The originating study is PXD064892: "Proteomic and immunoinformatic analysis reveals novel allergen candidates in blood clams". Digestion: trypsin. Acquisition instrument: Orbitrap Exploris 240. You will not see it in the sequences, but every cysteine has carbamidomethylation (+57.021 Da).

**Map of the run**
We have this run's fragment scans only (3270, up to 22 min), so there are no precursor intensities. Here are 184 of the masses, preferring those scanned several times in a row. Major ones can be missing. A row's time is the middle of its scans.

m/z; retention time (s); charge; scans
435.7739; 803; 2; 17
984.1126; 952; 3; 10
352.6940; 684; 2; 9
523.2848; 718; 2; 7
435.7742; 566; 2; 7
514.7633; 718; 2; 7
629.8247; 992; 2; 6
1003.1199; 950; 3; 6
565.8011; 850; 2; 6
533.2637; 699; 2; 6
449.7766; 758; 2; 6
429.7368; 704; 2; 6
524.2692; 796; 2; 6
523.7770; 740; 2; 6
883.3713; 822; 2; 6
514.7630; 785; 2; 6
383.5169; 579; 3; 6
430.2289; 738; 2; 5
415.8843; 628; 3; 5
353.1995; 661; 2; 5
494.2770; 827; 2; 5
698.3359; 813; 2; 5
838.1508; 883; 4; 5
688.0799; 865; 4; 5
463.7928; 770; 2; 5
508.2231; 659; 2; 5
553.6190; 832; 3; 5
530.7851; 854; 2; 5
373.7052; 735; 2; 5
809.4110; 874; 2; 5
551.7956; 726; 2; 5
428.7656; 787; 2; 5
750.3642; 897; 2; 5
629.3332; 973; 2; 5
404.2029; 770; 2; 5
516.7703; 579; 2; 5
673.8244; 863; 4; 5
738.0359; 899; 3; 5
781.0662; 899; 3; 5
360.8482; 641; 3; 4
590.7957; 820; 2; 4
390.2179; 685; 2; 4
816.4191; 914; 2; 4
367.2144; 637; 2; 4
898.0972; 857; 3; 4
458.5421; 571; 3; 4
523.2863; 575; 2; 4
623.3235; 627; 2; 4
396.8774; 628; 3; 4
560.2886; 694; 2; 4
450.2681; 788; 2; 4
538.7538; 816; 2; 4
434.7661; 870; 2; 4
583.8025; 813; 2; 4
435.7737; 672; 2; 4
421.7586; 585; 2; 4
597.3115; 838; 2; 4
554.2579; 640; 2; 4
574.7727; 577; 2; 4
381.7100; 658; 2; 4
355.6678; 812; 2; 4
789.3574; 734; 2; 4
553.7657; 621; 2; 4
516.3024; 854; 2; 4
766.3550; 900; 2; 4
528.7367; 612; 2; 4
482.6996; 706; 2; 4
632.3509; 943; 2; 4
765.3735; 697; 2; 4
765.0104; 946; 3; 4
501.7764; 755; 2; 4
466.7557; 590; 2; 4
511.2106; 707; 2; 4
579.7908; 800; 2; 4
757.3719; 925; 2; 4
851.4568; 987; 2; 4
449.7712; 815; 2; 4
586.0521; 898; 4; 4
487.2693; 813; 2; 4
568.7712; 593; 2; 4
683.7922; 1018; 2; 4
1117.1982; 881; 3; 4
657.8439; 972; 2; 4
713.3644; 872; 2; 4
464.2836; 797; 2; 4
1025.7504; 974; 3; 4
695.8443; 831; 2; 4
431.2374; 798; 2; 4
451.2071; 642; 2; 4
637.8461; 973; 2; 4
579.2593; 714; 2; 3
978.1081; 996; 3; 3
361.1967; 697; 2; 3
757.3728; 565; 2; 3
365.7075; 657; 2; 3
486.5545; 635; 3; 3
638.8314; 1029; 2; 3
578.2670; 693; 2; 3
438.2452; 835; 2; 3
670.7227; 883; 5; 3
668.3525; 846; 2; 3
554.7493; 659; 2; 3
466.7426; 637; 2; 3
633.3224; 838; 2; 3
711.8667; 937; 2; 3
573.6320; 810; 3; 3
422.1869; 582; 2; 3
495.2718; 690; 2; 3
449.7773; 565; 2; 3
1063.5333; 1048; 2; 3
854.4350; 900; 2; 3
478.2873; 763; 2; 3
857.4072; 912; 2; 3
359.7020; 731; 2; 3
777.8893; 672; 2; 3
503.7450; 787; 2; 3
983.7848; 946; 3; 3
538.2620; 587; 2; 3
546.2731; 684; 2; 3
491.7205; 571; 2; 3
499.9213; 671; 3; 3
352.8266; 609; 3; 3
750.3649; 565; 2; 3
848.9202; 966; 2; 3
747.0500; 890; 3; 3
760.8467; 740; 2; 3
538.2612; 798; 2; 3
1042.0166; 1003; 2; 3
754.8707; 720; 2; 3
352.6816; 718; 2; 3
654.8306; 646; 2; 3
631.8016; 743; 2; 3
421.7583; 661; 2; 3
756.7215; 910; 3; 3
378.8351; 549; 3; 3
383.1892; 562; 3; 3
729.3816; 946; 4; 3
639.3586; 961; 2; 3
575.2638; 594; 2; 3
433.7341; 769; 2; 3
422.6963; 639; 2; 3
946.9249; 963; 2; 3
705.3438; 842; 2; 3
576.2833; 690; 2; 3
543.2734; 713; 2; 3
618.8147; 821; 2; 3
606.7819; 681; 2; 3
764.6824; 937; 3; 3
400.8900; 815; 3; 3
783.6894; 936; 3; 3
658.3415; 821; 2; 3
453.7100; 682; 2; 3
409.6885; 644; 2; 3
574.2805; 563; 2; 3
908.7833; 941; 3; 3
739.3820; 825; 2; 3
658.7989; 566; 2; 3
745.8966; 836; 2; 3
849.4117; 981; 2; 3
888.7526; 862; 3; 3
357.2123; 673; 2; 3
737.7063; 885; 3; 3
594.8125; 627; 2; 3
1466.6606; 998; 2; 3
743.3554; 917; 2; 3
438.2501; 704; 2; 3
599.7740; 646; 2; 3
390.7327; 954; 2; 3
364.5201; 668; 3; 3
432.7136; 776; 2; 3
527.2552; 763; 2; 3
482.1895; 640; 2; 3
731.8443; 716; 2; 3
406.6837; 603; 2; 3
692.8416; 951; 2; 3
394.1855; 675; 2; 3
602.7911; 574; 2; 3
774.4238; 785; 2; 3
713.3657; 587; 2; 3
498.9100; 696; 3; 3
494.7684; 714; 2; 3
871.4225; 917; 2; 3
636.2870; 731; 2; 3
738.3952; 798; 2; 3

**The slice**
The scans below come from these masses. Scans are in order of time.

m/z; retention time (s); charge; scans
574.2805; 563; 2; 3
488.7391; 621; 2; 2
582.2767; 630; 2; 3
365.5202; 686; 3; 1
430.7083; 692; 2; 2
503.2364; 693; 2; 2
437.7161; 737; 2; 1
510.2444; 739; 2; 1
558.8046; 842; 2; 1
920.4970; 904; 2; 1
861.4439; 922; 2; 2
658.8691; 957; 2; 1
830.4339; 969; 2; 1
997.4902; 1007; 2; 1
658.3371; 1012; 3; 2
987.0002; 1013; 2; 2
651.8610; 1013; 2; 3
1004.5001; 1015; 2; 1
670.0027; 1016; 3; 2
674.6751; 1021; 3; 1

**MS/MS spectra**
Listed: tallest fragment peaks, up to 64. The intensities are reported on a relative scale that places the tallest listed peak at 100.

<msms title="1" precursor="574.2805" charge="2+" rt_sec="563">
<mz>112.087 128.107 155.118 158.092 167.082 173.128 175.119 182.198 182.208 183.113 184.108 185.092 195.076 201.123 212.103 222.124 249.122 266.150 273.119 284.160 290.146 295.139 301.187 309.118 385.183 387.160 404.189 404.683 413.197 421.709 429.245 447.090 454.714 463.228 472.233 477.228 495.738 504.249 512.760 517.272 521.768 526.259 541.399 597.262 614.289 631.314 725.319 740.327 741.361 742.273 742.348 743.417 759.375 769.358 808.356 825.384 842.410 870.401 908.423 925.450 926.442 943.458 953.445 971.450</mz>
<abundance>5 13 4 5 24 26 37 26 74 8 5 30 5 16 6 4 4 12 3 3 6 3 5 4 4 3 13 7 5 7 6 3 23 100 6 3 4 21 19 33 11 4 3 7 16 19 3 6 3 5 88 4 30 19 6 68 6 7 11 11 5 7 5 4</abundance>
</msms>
Peptide matches:
1. (+28.03)-QTMQNLNDR: 90%
What each peak is:
y6-NH3	742.348
y1	175.119
y4	517.272
y6	759.375
y5	631.314
y5-NH3	614.289
y3	404.189
y2	290.146
Imm-R-NH3	112.087
y1-NH3	158.092
y3-NH3	387.160
y2-NH3	273.119
y6-H2O	741.361

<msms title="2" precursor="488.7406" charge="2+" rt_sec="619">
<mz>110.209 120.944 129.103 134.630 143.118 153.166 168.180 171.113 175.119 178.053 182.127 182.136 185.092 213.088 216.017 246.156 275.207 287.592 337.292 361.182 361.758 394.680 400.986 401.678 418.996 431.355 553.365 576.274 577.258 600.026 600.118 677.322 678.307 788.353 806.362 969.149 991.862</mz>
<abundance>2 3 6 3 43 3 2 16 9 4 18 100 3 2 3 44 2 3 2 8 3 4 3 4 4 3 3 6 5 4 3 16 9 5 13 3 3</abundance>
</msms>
Peptide matches:
1. GLQTSEDAR: 99%
What each peak is:
y2	246.156
a2	143.118
b2	171.113
y7	806.362
y6	678.307
y1	175.119
y3	361.182
y5	577.258
y7-H2O	788.353
y7-H2O^2+	394.680

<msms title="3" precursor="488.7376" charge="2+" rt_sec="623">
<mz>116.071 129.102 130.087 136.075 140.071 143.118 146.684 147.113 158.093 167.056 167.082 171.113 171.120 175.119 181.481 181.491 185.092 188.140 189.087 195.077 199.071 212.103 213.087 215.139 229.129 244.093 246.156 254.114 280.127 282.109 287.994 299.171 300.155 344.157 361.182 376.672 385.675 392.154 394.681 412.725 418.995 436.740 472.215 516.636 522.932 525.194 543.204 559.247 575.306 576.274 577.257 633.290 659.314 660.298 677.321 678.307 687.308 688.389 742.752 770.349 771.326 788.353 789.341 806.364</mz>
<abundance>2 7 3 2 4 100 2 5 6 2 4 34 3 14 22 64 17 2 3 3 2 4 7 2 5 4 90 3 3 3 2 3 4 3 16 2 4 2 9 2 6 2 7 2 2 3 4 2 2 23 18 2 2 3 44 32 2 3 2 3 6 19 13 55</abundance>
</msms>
The same precursor as scan 2 and at about the same time. The peaks in common include scan 2's b2, y1, y2, y3, y5, y6 and y7.
Peptide matches:
1. GLQTSEDAR: 99%
What each peak is:
a2	143.118
y2	246.156
y7	806.364
b2	171.113
y6	678.307
y7-H2O	788.353
y5	577.257
y3	361.182
y1	175.119
y7-NH3	789.341
y7-H2O^2+	394.681
y4-H2O	472.215
y1-NH3	158.093
y2-NH3	229.129
y5-H2O^2+	280.127
b3	299.171
y3-NH3	344.157
y6-H2O	660.298
int TS	189.087
y5-H2O	559.247

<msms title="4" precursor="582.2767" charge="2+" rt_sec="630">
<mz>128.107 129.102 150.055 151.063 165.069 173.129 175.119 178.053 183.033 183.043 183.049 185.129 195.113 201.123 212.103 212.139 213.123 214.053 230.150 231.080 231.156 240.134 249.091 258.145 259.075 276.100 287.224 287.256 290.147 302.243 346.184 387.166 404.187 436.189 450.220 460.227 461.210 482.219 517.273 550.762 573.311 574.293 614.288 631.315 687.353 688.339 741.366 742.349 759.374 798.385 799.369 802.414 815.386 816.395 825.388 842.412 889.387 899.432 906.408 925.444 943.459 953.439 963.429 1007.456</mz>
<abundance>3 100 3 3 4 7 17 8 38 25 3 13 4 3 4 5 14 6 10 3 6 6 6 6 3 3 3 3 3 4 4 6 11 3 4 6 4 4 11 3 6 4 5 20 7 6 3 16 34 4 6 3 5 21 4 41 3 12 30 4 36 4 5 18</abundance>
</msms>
Against scan 1, this peptide measures about 15.99 Da heavier. Recurring here: scan 1's y1, y2, y3, y4, y5 and y6.
Peptide matches:
1. (+28.03)-QTM(+15.99)QNLNDR: 90%
What each peak is:
a1	129.102
y7-CH4SO	842.412
y8-CH4SO	943.459
y6	759.374
y7	906.408
y5	631.315
y8	1007.456
y1	175.119
b6-H2O	742.349
y4	517.273
y3	404.187
a2	230.150
b2	258.145
int TM(+15.99)	249.091
b2-H2O	240.134
b3-H2O	387.166
y5-NH3	614.288
int TM(+15.99)-H2O	231.080
y2	290.147
y6-H2O	741.366
y7-NH3	889.387
int M(+15.99)Q	276.100

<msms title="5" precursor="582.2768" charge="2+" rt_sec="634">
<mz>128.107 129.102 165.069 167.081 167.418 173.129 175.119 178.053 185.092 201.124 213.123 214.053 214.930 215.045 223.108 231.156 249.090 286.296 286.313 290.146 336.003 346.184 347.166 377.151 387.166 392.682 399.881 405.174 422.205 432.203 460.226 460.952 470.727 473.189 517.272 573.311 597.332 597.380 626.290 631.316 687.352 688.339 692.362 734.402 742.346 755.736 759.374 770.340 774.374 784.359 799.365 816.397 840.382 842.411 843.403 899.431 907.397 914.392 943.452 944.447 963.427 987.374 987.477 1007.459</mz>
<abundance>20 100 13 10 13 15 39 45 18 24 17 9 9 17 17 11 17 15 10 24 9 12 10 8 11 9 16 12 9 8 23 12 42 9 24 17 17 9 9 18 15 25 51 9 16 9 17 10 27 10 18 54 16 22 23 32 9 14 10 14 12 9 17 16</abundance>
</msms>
Same precursor as scan 4 and at about the same time. Shared peaks include scan 4's y1, y2, y4, y5, y6 and y8.
Peptide matches:
1. (+28.03)-QTM(+15.99)QNLNDR: 90%
What each peak is:
a1	129.102
y1	175.119
y2	290.146
y4	517.272
y7-CH4SO	842.411
y5	631.316
y6	759.374
y8	1007.459
b3-H2O	387.166
int TM(+15.99)Q	377.151

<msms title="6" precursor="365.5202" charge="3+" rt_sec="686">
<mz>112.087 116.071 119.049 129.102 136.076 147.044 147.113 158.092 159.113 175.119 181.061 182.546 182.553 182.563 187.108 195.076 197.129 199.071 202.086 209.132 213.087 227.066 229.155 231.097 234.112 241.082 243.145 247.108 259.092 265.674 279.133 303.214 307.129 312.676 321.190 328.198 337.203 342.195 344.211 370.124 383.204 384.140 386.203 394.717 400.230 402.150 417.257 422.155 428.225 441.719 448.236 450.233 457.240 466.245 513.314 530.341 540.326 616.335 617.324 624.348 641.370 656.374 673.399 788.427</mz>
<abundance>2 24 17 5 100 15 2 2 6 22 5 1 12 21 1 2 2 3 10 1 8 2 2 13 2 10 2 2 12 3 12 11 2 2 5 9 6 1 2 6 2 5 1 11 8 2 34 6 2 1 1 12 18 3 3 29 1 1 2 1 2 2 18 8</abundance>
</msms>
Peptide matches:
1. YE(+14.02)DE(+14.02)INKR: 90%
What each peak is:
Imm-Y	136.076
y3	417.257
y4	530.341
y1	175.119
y7-H2O^2+	457.240
y5	673.399
int E(+14.02)D-CO	231.097
a2	279.133
int E(+14.02)D	259.092
y6^2+	394.717
y2	303.214
int E(+14.02)D-H2O	241.082
y5-H2O^2+	328.198
y3-NH3	400.230
y6	788.427
y5^2+	337.203
b3	422.155
int E(+14.02)DE(+14.02)-H2O	384.140
y4-NH3	513.314
y4^2+	265.674
y7^2+	466.245
b2	307.129
int NK	243.145
Imm-R-NH3	112.087
y1-NH3	158.092
int E(+14.02)DE(+14.02)	402.150
y5-NH3	656.374
y6-NH3^2+	386.203
y3^2+	209.132

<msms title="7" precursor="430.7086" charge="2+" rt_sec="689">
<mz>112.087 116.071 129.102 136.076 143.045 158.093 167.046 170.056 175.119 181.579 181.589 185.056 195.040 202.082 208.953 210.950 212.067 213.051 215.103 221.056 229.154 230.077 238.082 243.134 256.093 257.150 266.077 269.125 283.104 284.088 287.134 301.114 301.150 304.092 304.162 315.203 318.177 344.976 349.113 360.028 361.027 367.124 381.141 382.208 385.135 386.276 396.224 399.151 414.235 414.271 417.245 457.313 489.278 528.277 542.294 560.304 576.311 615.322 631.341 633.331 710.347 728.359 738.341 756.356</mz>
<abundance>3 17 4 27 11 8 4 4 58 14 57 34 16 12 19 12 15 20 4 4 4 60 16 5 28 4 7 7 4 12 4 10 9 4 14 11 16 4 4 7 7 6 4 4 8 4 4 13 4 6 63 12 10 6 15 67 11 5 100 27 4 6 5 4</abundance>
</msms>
Peptide matches:
1. DNAE(+14.02)LER: 85%
What each peak is:
y5	631.341
y4	560.304
y3	417.245
b2	230.077
y1	175.119
b2-NH3	213.051
b2-H2O	212.067
y4-H2O	542.294
y2	304.162
a2	202.082
b3-NH3	284.088
b3	301.114
y1-NH3	158.093
y6-NH3	728.359
int LE	243.134
int AE(+14.02)	215.103
y2-NH3	287.134
int E(+14.02)L	257.150
int E(+14.02)L-CO	229.154
b3-H2O	283.104
Imm-R-NH3	112.087

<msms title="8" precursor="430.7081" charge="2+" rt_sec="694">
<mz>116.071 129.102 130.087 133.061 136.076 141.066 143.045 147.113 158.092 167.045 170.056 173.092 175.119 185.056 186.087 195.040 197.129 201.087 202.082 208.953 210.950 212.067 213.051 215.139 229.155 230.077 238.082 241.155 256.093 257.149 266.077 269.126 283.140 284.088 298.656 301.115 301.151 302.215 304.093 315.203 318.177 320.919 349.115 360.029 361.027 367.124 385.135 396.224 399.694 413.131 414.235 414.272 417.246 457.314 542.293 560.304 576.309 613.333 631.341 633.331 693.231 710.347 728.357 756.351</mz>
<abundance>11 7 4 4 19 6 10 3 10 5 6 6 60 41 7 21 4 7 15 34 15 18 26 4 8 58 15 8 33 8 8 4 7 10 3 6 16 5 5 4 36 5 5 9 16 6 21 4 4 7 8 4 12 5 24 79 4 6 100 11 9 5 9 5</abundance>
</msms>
Same precursor as scan 7 and at about the same time. A modification may sit on another residue here, which would move the fragments between the two sites. Shared peaks include that scan's b2, b3, y1, y4 and y5.
Peptide matches:
1. DNAELE(+14.02)R: 90%
What each peak is:
y5	631.341
y4	560.304
y1	175.119
b2	230.077
y2	318.177
b2-NH3	213.051
y4-H2O	542.293
b2-H2O	212.067
y2-NH3	301.151
a2	202.082
b3-NH3	284.088
y1-NH3	158.092
y6-NH3	728.357
y3-NH3	414.235
int LE(+14.02)	257.149
int LE(+14.02)-CO	229.155
b4-NH3	413.131
int AE	201.087
int NA	186.087
b3	301.115
int AE-CO	173.092
y5-H2O	613.333

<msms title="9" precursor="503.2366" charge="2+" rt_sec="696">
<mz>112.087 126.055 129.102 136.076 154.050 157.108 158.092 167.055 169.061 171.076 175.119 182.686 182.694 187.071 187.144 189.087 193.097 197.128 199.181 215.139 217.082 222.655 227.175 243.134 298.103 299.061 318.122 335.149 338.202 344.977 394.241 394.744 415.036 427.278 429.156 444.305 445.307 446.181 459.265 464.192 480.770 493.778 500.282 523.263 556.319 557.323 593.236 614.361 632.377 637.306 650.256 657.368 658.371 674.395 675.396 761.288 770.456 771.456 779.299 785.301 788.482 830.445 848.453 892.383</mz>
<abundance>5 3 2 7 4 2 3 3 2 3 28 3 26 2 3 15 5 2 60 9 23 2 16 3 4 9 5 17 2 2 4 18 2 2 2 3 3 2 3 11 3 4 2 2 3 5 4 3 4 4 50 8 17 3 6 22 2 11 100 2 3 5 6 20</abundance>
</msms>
Peptide matches:
1. LLEGEECR: 99%
What each peak is:
y6	779.299
a2	199.181
y5	650.256
y1	175.119
y6-H2O	761.288
y7	892.383
y2	335.149
b2	227.175
y3	464.192
int LE-CO	215.139
Imm-R-NH3	112.087
y2-NH3	318.122
y4	593.236
int LE	243.134
y1-NH3	158.092
int EG	187.071
y1-H2O	157.108
int EG-H2O	169.061
y3-H2O	446.181

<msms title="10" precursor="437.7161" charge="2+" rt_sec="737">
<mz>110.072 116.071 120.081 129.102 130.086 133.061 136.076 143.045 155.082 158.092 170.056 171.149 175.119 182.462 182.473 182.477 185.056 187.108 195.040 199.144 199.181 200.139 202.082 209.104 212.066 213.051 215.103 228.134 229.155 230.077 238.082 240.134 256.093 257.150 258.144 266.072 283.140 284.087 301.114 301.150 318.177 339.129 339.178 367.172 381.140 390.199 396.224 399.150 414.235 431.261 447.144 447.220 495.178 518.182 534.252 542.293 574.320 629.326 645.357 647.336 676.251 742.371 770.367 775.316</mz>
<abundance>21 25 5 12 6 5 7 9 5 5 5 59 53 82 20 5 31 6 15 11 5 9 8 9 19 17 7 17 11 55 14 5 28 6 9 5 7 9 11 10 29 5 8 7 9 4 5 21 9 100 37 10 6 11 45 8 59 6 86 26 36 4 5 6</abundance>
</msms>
Relative to scan 7, the neutral mass is about 14.01 Da heavier. The peaks in common include that scan's b2, b3 and y1. Shifted by that mass: scan 7's y2 to 318.177, y3 to 431.261, y4 to 574.320, y5 to 645.357.
Peptide matches:
1. DNAE(+14.02)LE(+14.02)R: 90%
What each peak is:
y3	431.261
y5	645.357
y4	574.320
b2	230.077
y1	175.119
y2	318.177
b2-H2O	212.066
b2-NH3	213.051
b3	301.114
y2-NH3	301.150
b3-NH3	284.087
y3-NH3	414.235
a2	202.082
y1-NH3	158.092
y6-NH3	742.371

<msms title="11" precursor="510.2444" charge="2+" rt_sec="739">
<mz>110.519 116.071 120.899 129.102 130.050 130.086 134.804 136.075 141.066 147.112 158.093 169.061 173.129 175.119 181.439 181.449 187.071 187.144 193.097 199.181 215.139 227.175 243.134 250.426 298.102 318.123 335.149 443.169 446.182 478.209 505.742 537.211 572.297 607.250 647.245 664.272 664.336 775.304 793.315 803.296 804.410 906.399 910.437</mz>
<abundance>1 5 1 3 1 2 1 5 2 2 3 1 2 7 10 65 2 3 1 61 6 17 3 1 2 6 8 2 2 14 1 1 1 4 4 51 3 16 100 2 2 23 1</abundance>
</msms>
Compared with scan 9, the neutral mass is about 14.02 Da heavier. The peaks in common include scan 9's b2, y1 and y2. Moved by the same mass: scan 9's y3 to 478.209, y4 to 607.250, y5 to 664.272, y6 to 793.315, y7 to 906.399.
Peptide matches:
1. LLEGEE(+14.02)CR: 80%
2. LLEGE(+14.02)ECR: 10%
Too few site-determining ions to place the modification firmly.
What each peak is (best match):
y6	793.315
a2	199.181
y5	664.272
y7	906.399
b2	227.175
y6-H2O	775.304
y3	478.209
y2	335.149
y1	175.119
int LE-CO	215.139
y2-NH3	318.123
y4	607.250
y5-NH3	647.245
int LE	243.134
y1-NH3	158.093
int EG	187.071
int EG-H2O	169.061

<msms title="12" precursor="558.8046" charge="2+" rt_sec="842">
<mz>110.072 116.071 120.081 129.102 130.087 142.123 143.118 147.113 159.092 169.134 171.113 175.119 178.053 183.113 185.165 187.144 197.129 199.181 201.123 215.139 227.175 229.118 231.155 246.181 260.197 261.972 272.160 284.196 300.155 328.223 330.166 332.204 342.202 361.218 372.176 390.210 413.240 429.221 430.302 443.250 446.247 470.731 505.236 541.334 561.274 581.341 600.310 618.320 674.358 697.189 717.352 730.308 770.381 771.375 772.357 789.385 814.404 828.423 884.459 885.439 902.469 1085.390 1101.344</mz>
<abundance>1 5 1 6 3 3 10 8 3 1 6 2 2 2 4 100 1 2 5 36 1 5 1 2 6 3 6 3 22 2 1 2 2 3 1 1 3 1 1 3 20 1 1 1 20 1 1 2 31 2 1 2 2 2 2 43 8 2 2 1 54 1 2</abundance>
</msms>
Peptide matches: no peptide assigned

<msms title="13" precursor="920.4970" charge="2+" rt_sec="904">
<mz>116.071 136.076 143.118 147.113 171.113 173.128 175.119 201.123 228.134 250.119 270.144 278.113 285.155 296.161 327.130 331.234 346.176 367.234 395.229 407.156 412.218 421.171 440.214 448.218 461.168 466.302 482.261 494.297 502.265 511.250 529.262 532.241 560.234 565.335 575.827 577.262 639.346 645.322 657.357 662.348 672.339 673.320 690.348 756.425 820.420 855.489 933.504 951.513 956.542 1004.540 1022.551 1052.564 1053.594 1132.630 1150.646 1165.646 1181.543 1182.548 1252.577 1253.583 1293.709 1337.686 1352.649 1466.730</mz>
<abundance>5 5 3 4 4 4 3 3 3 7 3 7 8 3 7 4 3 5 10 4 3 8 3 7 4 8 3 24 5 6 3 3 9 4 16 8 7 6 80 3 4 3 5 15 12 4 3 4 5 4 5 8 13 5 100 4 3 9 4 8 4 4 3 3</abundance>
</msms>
Peptide matches:
1. IGIN(+0.98)YQPPTVVPGGDLAK: 80%
2. IGINYQ(+0.98)PPTVVPGGDLAK: 20%
Too few site-determining ions to place the modification firmly.
What each peak is (best match):
y12	1150.646
y7	657.357
int PPTVV	494.297
y12^2+	575.827
y8	756.425
y11	1053.594
int PPTV	395.229
int PGGD	327.130
y7-H2O	639.346
int PGGDLA	511.250
b6	690.348
y10	956.542
Imm-Y	136.076
y12-H2O	1132.630
b2	171.113
y9	855.489
b6-H2O	672.339
int N(+0.98)YQ	407.156
y3	331.234
y1	147.113
a6	662.348
y2-NH3	201.123
a2	143.118
b6-NH3	673.320
int PPT	296.161
int PGGDL	440.214

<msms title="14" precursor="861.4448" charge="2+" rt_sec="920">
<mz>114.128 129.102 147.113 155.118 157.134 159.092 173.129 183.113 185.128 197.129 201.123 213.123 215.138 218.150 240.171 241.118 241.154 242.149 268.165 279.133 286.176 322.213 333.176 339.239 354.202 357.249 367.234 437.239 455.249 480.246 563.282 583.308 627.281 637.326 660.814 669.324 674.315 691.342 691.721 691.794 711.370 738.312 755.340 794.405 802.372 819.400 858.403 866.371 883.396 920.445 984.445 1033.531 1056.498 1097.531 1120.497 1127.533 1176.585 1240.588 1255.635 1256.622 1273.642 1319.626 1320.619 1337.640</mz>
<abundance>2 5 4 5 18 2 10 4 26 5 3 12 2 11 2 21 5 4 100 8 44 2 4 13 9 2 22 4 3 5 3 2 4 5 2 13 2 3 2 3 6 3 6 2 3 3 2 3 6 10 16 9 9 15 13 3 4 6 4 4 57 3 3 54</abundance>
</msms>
Peptide matches:
1. ALTVPE(+14.02)LTQQM(+15.99)FDAK: 80%
2. AITVPE(+14.02)LTQQM(+15.99)FDAK: 10%
Leucine and isoleucine cannot be told apart here.
What each peak is (best match):
b3-H2O	268.165
y11-CH4SO	1273.642
y11	1337.640
b3	286.176
b2	185.128
b4-H2O	367.234
int PE(+14.02)	241.118
a2	157.134
y8	984.445
y9	1097.531
y11^2+	669.324
int PE(+14.02)-CO	213.123
y2	218.150
y8-CH4SO	920.445
int PE(+14.02)L	354.202
y9-CH4SO	1033.531
y6	755.340
int PE(+14.02)LTQQ	711.370
y7	883.396
y10	1240.588
y1-H2O	129.102
y11-CH4SO^2+	637.326
y4	480.246
int VP	197.129
y5	627.281
y1	147.113
y10-CH4SO	1176.585
y3	333.176
y5-CH4SO	563.282
y11-NH3	1320.619
y7-NH3	866.371
y7-CH4SO	819.400
y6-NH3	738.312
y11-H2O	1319.626
y2-NH3	201.123
int PE(+14.02)LT	455.249
y6-CH4SO	691.342
int PE(+14.02)LTQ	583.308
y11-NH3^2+	660.814
int LT	215.138

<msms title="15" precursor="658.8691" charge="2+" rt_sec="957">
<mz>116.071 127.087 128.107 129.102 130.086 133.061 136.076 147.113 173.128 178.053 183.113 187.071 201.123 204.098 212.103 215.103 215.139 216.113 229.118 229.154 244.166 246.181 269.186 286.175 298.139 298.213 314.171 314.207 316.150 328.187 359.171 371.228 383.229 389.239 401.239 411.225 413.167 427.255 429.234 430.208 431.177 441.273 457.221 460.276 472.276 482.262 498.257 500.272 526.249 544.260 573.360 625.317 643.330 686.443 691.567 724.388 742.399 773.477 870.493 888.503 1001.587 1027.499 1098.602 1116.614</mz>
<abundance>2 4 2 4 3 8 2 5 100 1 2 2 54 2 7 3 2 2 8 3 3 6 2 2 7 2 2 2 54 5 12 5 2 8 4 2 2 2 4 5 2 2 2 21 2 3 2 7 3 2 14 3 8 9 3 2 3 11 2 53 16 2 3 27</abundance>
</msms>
Peptide matches:
1. SLDLDSIIAE(+14.02)VK: 90%
What each peak is:
a2	173.128
b2	201.123
b3	316.150
y8	888.503
y10	1116.614
y4	460.276
y9	1001.587
y5	573.360
y7	773.477
y6	686.443
int LD	229.118
y3	389.239
b3-H2O	298.139
y2	246.181
y3-H2O	371.228
y1	147.113
int IAE(+14.02)	328.187
b4	429.234
y1-H2O	129.102
a4	401.239
b5-H2O	526.249
int AE(+14.02)	215.103
y2-NH3	229.154
y1-NH3	130.086
y10-H2O	1098.602
b2-H2O	183.113
b4-H2O	411.225
int DLDS	431.177
int AE(+14.02)V	314.171
y8-H2O	870.493
int IAE(+14.02)V	427.255
int IIAE(+14.02)	441.273
b5	544.260
int IIA	298.213
int SII	314.207

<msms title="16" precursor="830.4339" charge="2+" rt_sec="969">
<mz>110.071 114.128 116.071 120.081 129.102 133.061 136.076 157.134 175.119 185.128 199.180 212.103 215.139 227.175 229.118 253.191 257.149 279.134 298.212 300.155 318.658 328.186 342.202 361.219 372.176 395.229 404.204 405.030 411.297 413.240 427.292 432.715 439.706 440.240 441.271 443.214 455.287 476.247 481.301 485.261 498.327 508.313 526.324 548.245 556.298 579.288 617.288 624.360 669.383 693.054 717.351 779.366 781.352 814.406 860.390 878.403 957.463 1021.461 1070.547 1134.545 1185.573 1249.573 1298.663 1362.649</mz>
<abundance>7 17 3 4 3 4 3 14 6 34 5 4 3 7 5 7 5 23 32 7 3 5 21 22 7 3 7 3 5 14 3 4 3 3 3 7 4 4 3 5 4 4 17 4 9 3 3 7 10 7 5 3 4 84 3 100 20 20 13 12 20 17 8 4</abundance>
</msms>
Peptide matches:
1. AILIDLE(+14.02)PGTM(+15.99)DSVR: 75%
2. AILLDLE(+14.02)PGTM(+15.99)DSVR: 15%
Leucine and isoleucine cannot be told apart here.
What each peak is (best match):
y8	878.403
y8-CH4SO	814.406
b2	185.128
b3	298.212
y3	361.219
int LID	342.202
y9-CH4SO	957.463
y11-CH4SO	1185.573
y9	1021.461
b5	526.324
y11	1249.573
a2	157.134
y10-CH4SO	1070.547
y10	1134.545
y12-CH4SO	1298.663
int IL	227.175
int DLE(+14.02)	372.176
y1	175.119
int ID	229.118
int IDLE(+14.02)	485.261
int IL-CO	199.180
y7-CH4SO	717.351
b4	411.297
int LE(+14.02)	257.149
y7	781.352
int ILID	455.287
y12	1362.649
b5-H2O	508.313
a5	498.327
y4	476.247
y8^2+	439.706
y8-H2O	860.390

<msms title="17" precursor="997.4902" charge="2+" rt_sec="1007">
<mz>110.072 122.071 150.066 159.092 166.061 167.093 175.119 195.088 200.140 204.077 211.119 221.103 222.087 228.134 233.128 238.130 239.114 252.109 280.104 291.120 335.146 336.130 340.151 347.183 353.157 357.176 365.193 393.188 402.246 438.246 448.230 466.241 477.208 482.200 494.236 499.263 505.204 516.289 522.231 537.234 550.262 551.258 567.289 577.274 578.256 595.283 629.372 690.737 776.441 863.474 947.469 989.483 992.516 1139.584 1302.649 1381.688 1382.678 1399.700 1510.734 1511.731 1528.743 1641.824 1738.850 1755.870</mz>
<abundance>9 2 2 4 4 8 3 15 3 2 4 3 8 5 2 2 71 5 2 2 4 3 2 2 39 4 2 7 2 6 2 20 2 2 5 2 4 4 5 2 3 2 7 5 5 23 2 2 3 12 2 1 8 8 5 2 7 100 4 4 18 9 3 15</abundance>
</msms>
Peptide matches:
1. THNLEPYFESFINNLR: 99%
What each peak is:
y11	1399.700
b2	239.114
b3	353.157
b5	595.283
b4	466.241
y12	1528.743
y14	1755.870
y7	863.474
Imm-H	110.072
y13	1641.824
y8	992.516
y9	1139.584
y11-NH3	1382.678
a5	567.289
a4	438.246
int HNLE	494.236
y10	1302.649
int HN	252.109
b5-H2O	577.274
b5-NH3	578.256
int NL	228.134
b3-H2O	335.146
y12-H2O 13C	1511.731
a2	211.119
int NLE	357.176
y12-H2O	1510.734
y4	516.289
b2-H2O	221.103
int NL-CO	200.140
y1	175.119
y14-NH3	1738.850
y6	776.441
b3-NH3	336.130
y5	629.372
int HNL	365.193
y11-H2O	1381.688
b4-H2O	448.230
int EPYF	537.234
y3	402.246
y4-NH3	499.263

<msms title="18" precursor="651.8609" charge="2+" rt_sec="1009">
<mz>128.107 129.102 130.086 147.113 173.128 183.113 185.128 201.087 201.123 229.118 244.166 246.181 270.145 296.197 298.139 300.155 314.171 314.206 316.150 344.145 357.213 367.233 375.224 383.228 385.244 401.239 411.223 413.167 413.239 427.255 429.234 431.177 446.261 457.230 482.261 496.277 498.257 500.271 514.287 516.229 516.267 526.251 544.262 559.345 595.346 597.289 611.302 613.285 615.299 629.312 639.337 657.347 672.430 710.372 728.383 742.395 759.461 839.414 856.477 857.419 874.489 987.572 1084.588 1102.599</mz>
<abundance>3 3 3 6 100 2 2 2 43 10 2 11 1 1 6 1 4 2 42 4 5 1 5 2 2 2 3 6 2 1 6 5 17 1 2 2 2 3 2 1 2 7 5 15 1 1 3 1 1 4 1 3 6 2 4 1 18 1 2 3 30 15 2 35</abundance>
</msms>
Against scan 15, this peptide measures about 14.02 Da lighter. Recurring here: that scan's b2, b3, b4, b5, y1 and y2. Shifted by that mass: scan 15's y3 to 375.224, y4 to 446.261, y5 to 559.345, y6 to 672.430, y7 to 759.461.
Peptide matches:
1. SLDLDSIIAEVK: 99%
What each peak is:
a2	173.128
b2	201.123
b3	316.150
y10	1102.599
y8	874.489
y7	759.461
y4	446.261
y5	559.345
y9	987.572
y2	246.181
int LD	229.118
b5-H2O	526.251
y6	672.430
b3-H2O	298.139
b4	429.234
y1	147.113
y3-H2O	357.213
b5	544.262
int DLDS	431.177
y3	375.224
int IAE	314.171
int DLD	344.145
b4-H2O	411.223
y1-H2O	129.102
y1-NH3	130.086
y10-H2O	1084.588
int SIIA	385.244
a4	401.239
int IAEV	413.239
int AE	201.087
a5	516.267
int SII	314.206
y8-H2O	856.477
b2-H2O	183.113
int IA	185.128
int SII-H2O	296.197
int AEV	300.155
int IIAE	427.255
int LDLD	457.230
b6-H2O	613.285

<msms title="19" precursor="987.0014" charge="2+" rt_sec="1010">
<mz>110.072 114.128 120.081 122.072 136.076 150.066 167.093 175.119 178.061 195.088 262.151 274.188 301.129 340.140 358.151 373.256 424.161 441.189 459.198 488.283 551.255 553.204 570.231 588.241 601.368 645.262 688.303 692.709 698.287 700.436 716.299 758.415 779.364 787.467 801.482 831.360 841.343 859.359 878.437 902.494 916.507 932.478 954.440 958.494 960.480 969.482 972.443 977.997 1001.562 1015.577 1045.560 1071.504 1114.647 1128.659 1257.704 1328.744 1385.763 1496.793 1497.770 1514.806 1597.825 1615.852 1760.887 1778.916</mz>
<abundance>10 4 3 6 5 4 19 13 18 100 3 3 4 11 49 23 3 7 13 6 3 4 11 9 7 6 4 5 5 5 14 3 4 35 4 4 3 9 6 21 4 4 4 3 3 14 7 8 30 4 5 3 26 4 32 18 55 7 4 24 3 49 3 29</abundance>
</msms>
Peptide matches:
1. GHYTEGAELVESVLDVVR: 85%
2. GHYTEGAELVESVIDVVR: 10%
Leucine and isoleucine cannot be told apart here.
What each peak is (best match):
b2	195.088
y13	1385.763
b3	358.151
y15	1615.852
y7	787.467
y11	1257.704
y16	1778.916
y14	1514.806
y3	373.256
a2	167.093
y12	1328.744
b7	716.299
b4	459.198
y1	175.119
b3-H2O	340.140
b5-H2O	570.231
Imm-H	110.072
b5	588.241
precursor-H2O^2+	977.997
y5	601.368
b4-H2O	441.189
y14-H2O	1496.793
y4	488.283
b6	645.262
Imm-Y	136.076
b7-H2O	698.287
y6	700.436
y8	916.507
y10	1128.659
y14-NH3	1497.770
a7	688.303
y9	1015.577
int HY	301.129
y2	274.188
y17^2+	958.494

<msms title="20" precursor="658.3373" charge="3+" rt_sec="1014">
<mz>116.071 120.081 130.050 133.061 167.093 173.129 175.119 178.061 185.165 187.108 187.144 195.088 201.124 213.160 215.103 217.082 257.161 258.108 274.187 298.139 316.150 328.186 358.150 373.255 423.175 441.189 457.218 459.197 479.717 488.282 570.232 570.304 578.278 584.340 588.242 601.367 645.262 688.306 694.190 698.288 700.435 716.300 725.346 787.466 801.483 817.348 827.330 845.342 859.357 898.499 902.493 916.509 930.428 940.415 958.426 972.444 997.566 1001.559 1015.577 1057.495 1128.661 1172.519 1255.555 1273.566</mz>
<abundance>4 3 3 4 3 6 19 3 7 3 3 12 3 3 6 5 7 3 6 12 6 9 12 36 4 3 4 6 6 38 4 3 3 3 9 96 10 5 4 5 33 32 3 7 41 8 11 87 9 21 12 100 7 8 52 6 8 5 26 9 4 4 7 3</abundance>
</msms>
The same neutral mass as scan 19, in a different charge state and at about the same time. Recurring here: scan 19's y3, y4, y5, y6, y7, y8, y9 and y10.
Peptide matches:
1. GHYTEGAELVESVLDVVR: 85%
2. GHYTEGAELVESVIDVVR: 10%
Leucine and isoleucine cannot be told apart here.
What each peak is (best match):
y8	916.509
y5	601.367
b8	845.342
b9	958.426
y4	488.282
y3	373.255
y6	700.435
b7	716.300
y9	1015.577
y8-H2O	898.499
y1	175.119
b2	195.088
int VES-H2O	298.139
b3	358.150
b8-H2O	827.330
b6	645.262
b5	588.242
b10	1057.495
int VLD	328.186
y9-H2O	997.566
a8	817.348
b9-H2O	940.415
y2-NH3	257.161
b12-H2O	1255.555
a9	930.428
int LV-CO	185.165
y7	787.466
int VES	316.150
b9^2+	479.717
b4	459.197
int DV	215.103
y2	274.187
b7-H2O	698.288
a7	688.306
int ES	217.082
b5-H2O	570.232
b8^2+	423.175
y10	1128.661
int SV	187.108
b12	1273.566
y5-NH3	584.340
b4-H2O	441.189
int LV	213.160
a2	167.093
int EGA	258.108

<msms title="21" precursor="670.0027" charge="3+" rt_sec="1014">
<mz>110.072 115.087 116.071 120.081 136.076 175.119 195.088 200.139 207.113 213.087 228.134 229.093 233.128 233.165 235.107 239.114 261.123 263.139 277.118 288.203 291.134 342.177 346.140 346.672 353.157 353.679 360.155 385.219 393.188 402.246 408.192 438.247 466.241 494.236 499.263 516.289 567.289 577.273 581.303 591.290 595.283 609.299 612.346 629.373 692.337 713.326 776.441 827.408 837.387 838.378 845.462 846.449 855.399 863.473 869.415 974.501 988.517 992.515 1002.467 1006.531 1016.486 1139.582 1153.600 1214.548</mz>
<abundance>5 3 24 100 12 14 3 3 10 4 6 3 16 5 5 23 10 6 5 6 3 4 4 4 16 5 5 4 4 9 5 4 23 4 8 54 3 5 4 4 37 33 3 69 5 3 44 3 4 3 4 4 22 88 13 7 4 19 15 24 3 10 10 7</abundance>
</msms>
Relative to scan 17, the neutral mass is about 14.02 Da heavier. Recurring here: that scan's b4, b5, y1, y3, y4, y5, y6 and y7. Moved by the same mass: scan 17's y8 to 1006.531, y9 to 1153.600.
Peptide matches:
1. THNLEPYFE(+14.02)SFINNLR: 90%
What each peak is:
Imm-F	120.081
y7	863.473
y5	629.373
y4	516.289
y6	776.441
b5	595.283
y8	1006.531
b2	239.114
b4	466.241
b7	855.399
int PY-CO	233.128
b3	353.157
b8	1002.467
y1	175.119
Imm-Y	136.076
int PY	261.123
int SF-CO	207.113
y9	1153.600
y3	402.246
y4-NH3	499.263
b10-H2O	1214.548
y2	288.203
int NL	228.134
int FE(+14.02)-CO	263.139
int PYF	408.192
Imm-H	110.072
b6	692.337
b5-H2O	577.273
int SF	235.107
a4	438.247
y7-H2O	845.462
y7-NH3	846.449
int INN	342.177
y8-H2O	988.517
b7-H2O	837.387
y3-NH3	385.219
b6^2+	346.672
int HNLE	494.236
int NL-CO	200.139
a5	567.289
y5-NH3	612.346
int FE(+14.02)	291.134
int NN	229.093
a7	827.408
b7-NH3	838.378

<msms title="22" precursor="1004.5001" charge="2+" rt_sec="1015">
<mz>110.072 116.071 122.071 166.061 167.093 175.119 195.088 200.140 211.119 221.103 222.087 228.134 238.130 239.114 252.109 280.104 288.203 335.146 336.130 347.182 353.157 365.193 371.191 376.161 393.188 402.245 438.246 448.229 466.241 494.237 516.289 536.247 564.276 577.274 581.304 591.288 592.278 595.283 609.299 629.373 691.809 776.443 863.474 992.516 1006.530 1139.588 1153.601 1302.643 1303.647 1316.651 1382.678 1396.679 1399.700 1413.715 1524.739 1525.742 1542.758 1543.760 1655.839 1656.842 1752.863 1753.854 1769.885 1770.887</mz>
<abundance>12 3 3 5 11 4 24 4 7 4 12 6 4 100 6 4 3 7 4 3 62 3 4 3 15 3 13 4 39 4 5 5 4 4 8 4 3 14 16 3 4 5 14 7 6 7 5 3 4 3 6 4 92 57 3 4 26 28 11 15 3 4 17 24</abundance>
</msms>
The same neutral mass as scan 21, at another charge and at about the same time. A modification may sit on another residue here, which would move the fragments between the two sites. Shared peaks include that scan's b4, y1, y2, y3, y4, y5, y6 and y7.
Peptide matches:
1. THNLE(+14.02)PYFESFINNLR: 85%
What each peak is:
b2	239.114
y11	1399.700
b3	353.157
b4	466.241
y12 13C	1543.760
y12	1542.758
y14 13C	1770.887
y14	1769.885
b5	609.299
y13 13C	1656.842
y7	863.474
a4	438.246
Imm-H	110.072
y13	1655.839
a5	581.304
b3-H2O	335.146
a2	211.119
y9	1139.588
y8	992.516
int HN	252.109
int NL	228.134
y11-NH3	1382.678
y4	516.289
y6	776.443
y1	175.119
b2-H2O	221.103
y12-NH3	1525.742
y10 13C	1303.647
int NL-CO	200.140
b5-H2O	591.288
int NLE(+14.02)	371.191
y14-NH3 13C	1753.854
b3-NH3	336.130
b4-H2O	448.229
y5	629.373
y10	1302.643
y3	402.245
y12-H2O	1524.739
y14-NH3	1752.863
int HNL	365.193
y2	288.203
b5-NH3	592.278

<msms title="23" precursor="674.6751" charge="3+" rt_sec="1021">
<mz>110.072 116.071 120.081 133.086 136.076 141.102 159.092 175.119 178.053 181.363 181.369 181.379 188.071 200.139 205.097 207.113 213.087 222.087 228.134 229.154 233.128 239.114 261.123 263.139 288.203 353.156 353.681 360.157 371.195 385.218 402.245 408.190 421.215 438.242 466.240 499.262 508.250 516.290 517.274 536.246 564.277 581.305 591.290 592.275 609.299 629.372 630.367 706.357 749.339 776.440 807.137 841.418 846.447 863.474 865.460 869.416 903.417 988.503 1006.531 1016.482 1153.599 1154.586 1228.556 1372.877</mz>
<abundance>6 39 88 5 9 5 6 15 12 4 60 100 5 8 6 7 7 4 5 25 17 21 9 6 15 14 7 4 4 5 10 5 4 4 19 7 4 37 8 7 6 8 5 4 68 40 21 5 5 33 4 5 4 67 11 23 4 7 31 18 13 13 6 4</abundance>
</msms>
Against scan 21, the neutral mass is about 14.02 Da heavier. Shared peaks include scan 21's y2, y3, y4, y5, y6, y7, y8 and y9. Shifted by that mass, divided by the ion's charge: that scan's b5 to 609.299, b6 to 706.357, b6^2+ to 353.681, b7 to 869.416, b8 to 1016.482.
Peptide matches:
1. THNLE(+14.02)PYFE(+14.02)SFINNLR: 90%
What each peak is:
Imm-F	120.081
b5	609.299
y7	863.474
y5	629.372
y4	516.290
y6	776.440
y8	1006.531
b7	869.416
b2	239.114
b4	466.240
b8	1016.482
int PY-CO	233.128
y2	288.203
y1	175.119
b3	353.156
y9	1153.599
y3	402.245
Imm-Y	136.076
int PY	261.123
a5	581.305
int NL-CO	200.139
b6^2+	353.681
y4-NH3	499.262
Imm-H	110.072
b10-H2O	1228.556
int PYF	408.190
int NL	228.134
b5-H2O	591.290
a7	841.418
b6	706.357
y3-NH3	385.218
int HNLE(+14.02)	508.250
y7-NH3	846.447
b5-NH3	592.275
a4	438.242
int NLE(+14.02)	371.195

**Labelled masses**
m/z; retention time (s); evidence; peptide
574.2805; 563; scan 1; (+28.03)-QTMQNLNDR
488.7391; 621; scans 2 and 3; GLQTSEDAR
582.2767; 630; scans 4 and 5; (+28.03)-QTM(+15.99)QNLNDR
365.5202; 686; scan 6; YE(+14.02)DE(+14.02)INKR
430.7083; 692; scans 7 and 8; DNAELE(+14.02)R
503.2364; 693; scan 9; LLEGEECR
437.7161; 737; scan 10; DNAE(+14.02)LE(+14.02)R
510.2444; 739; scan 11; LLEGEE(+14.02)CR (site uncertain)
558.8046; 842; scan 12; no label
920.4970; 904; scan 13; IGIN(+0.98)YQPPTVVPGGDLAK (site uncertain)
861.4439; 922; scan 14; ALTVPE(+14.02)LTQQM(+15.99)FDAK (I or L uncertain)
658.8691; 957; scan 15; SLDLDSIIAE(+14.02)VK
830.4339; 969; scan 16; AILIDLE(+14.02)PGTM(+15.99)DSVR (I or L uncertain)
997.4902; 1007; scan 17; THNLEPYFESFINNLR
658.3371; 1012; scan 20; GHYTEGAELVESVLDVVR
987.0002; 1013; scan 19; GHYTEGAELVESVLDVVR
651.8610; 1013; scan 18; SLDLDSIIAEVK
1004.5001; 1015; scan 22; THNLE(+14.02)PYFESFINNLR
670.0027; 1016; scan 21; THNLEPYFE(+14.02)SFINNLR
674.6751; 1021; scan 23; THNLE(+14.02)PYFE(+14.02)SFINNLR